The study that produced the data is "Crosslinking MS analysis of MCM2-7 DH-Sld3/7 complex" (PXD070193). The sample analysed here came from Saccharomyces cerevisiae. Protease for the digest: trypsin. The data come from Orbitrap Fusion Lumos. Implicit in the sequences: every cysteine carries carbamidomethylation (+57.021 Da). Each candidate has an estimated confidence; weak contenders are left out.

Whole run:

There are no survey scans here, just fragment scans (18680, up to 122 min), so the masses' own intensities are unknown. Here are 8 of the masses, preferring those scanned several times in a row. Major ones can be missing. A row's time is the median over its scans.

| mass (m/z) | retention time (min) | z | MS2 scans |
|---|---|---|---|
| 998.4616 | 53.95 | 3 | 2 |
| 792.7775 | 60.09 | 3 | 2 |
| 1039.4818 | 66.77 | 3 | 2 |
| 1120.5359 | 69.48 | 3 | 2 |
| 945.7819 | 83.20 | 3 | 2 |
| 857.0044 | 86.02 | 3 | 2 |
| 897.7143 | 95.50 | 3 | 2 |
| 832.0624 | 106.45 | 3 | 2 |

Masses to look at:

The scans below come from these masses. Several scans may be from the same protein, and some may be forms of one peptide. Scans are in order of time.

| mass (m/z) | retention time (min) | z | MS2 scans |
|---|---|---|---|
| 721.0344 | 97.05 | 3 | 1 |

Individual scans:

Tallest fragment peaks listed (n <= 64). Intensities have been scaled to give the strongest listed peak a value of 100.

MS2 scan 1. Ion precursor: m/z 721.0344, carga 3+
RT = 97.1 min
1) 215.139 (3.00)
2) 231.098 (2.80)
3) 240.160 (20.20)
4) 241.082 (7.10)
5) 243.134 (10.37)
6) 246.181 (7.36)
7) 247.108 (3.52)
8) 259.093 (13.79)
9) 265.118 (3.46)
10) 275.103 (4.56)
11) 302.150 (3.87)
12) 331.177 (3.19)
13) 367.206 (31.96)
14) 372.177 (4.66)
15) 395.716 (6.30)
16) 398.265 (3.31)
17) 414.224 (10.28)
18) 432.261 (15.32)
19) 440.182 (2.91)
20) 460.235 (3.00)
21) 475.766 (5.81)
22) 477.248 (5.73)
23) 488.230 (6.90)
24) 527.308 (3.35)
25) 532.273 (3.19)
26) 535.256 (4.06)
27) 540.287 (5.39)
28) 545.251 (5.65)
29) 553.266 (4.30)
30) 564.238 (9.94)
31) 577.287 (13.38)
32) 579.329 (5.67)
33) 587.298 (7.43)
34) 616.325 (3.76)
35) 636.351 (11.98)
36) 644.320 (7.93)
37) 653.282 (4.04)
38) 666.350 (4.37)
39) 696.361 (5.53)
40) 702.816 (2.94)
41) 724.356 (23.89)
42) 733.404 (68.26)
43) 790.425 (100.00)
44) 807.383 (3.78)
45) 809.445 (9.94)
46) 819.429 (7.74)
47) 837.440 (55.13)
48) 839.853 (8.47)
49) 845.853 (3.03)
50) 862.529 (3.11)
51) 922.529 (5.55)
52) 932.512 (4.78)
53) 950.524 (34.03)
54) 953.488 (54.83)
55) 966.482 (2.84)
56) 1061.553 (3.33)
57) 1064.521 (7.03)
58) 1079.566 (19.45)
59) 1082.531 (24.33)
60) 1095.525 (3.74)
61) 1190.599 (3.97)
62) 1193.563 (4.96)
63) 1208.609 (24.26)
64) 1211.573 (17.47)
Possible peptides:
1) LFDVLRGS(+79.97)IEIYELEKR with an M+1 precursor (confidence 60%)
Source protein: Cell division control protein 6 (CDC6, P09119), if the peptide is right
Ions assigned: y6 at 837.44 | y7 at 950.52 | y7²⁺ at 475.77 | y8 at 1079.57 | y8²⁺ at 540.29 | y6-H2O at 819.43 | y7-H2O at 932.51 | y8-H2O at 1061.55 | b9-NH3 at 1064.52 | b10-NH3 at 1193.56 | int. ELE at 372.18

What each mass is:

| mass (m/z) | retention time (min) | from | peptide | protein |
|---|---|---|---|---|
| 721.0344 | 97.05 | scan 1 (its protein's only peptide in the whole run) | LFDVLRGS(+79.97)IEIYELEKR with an M+1 precursor (uncertain) | CDC6, if the peptide is right (rests on one peptide) |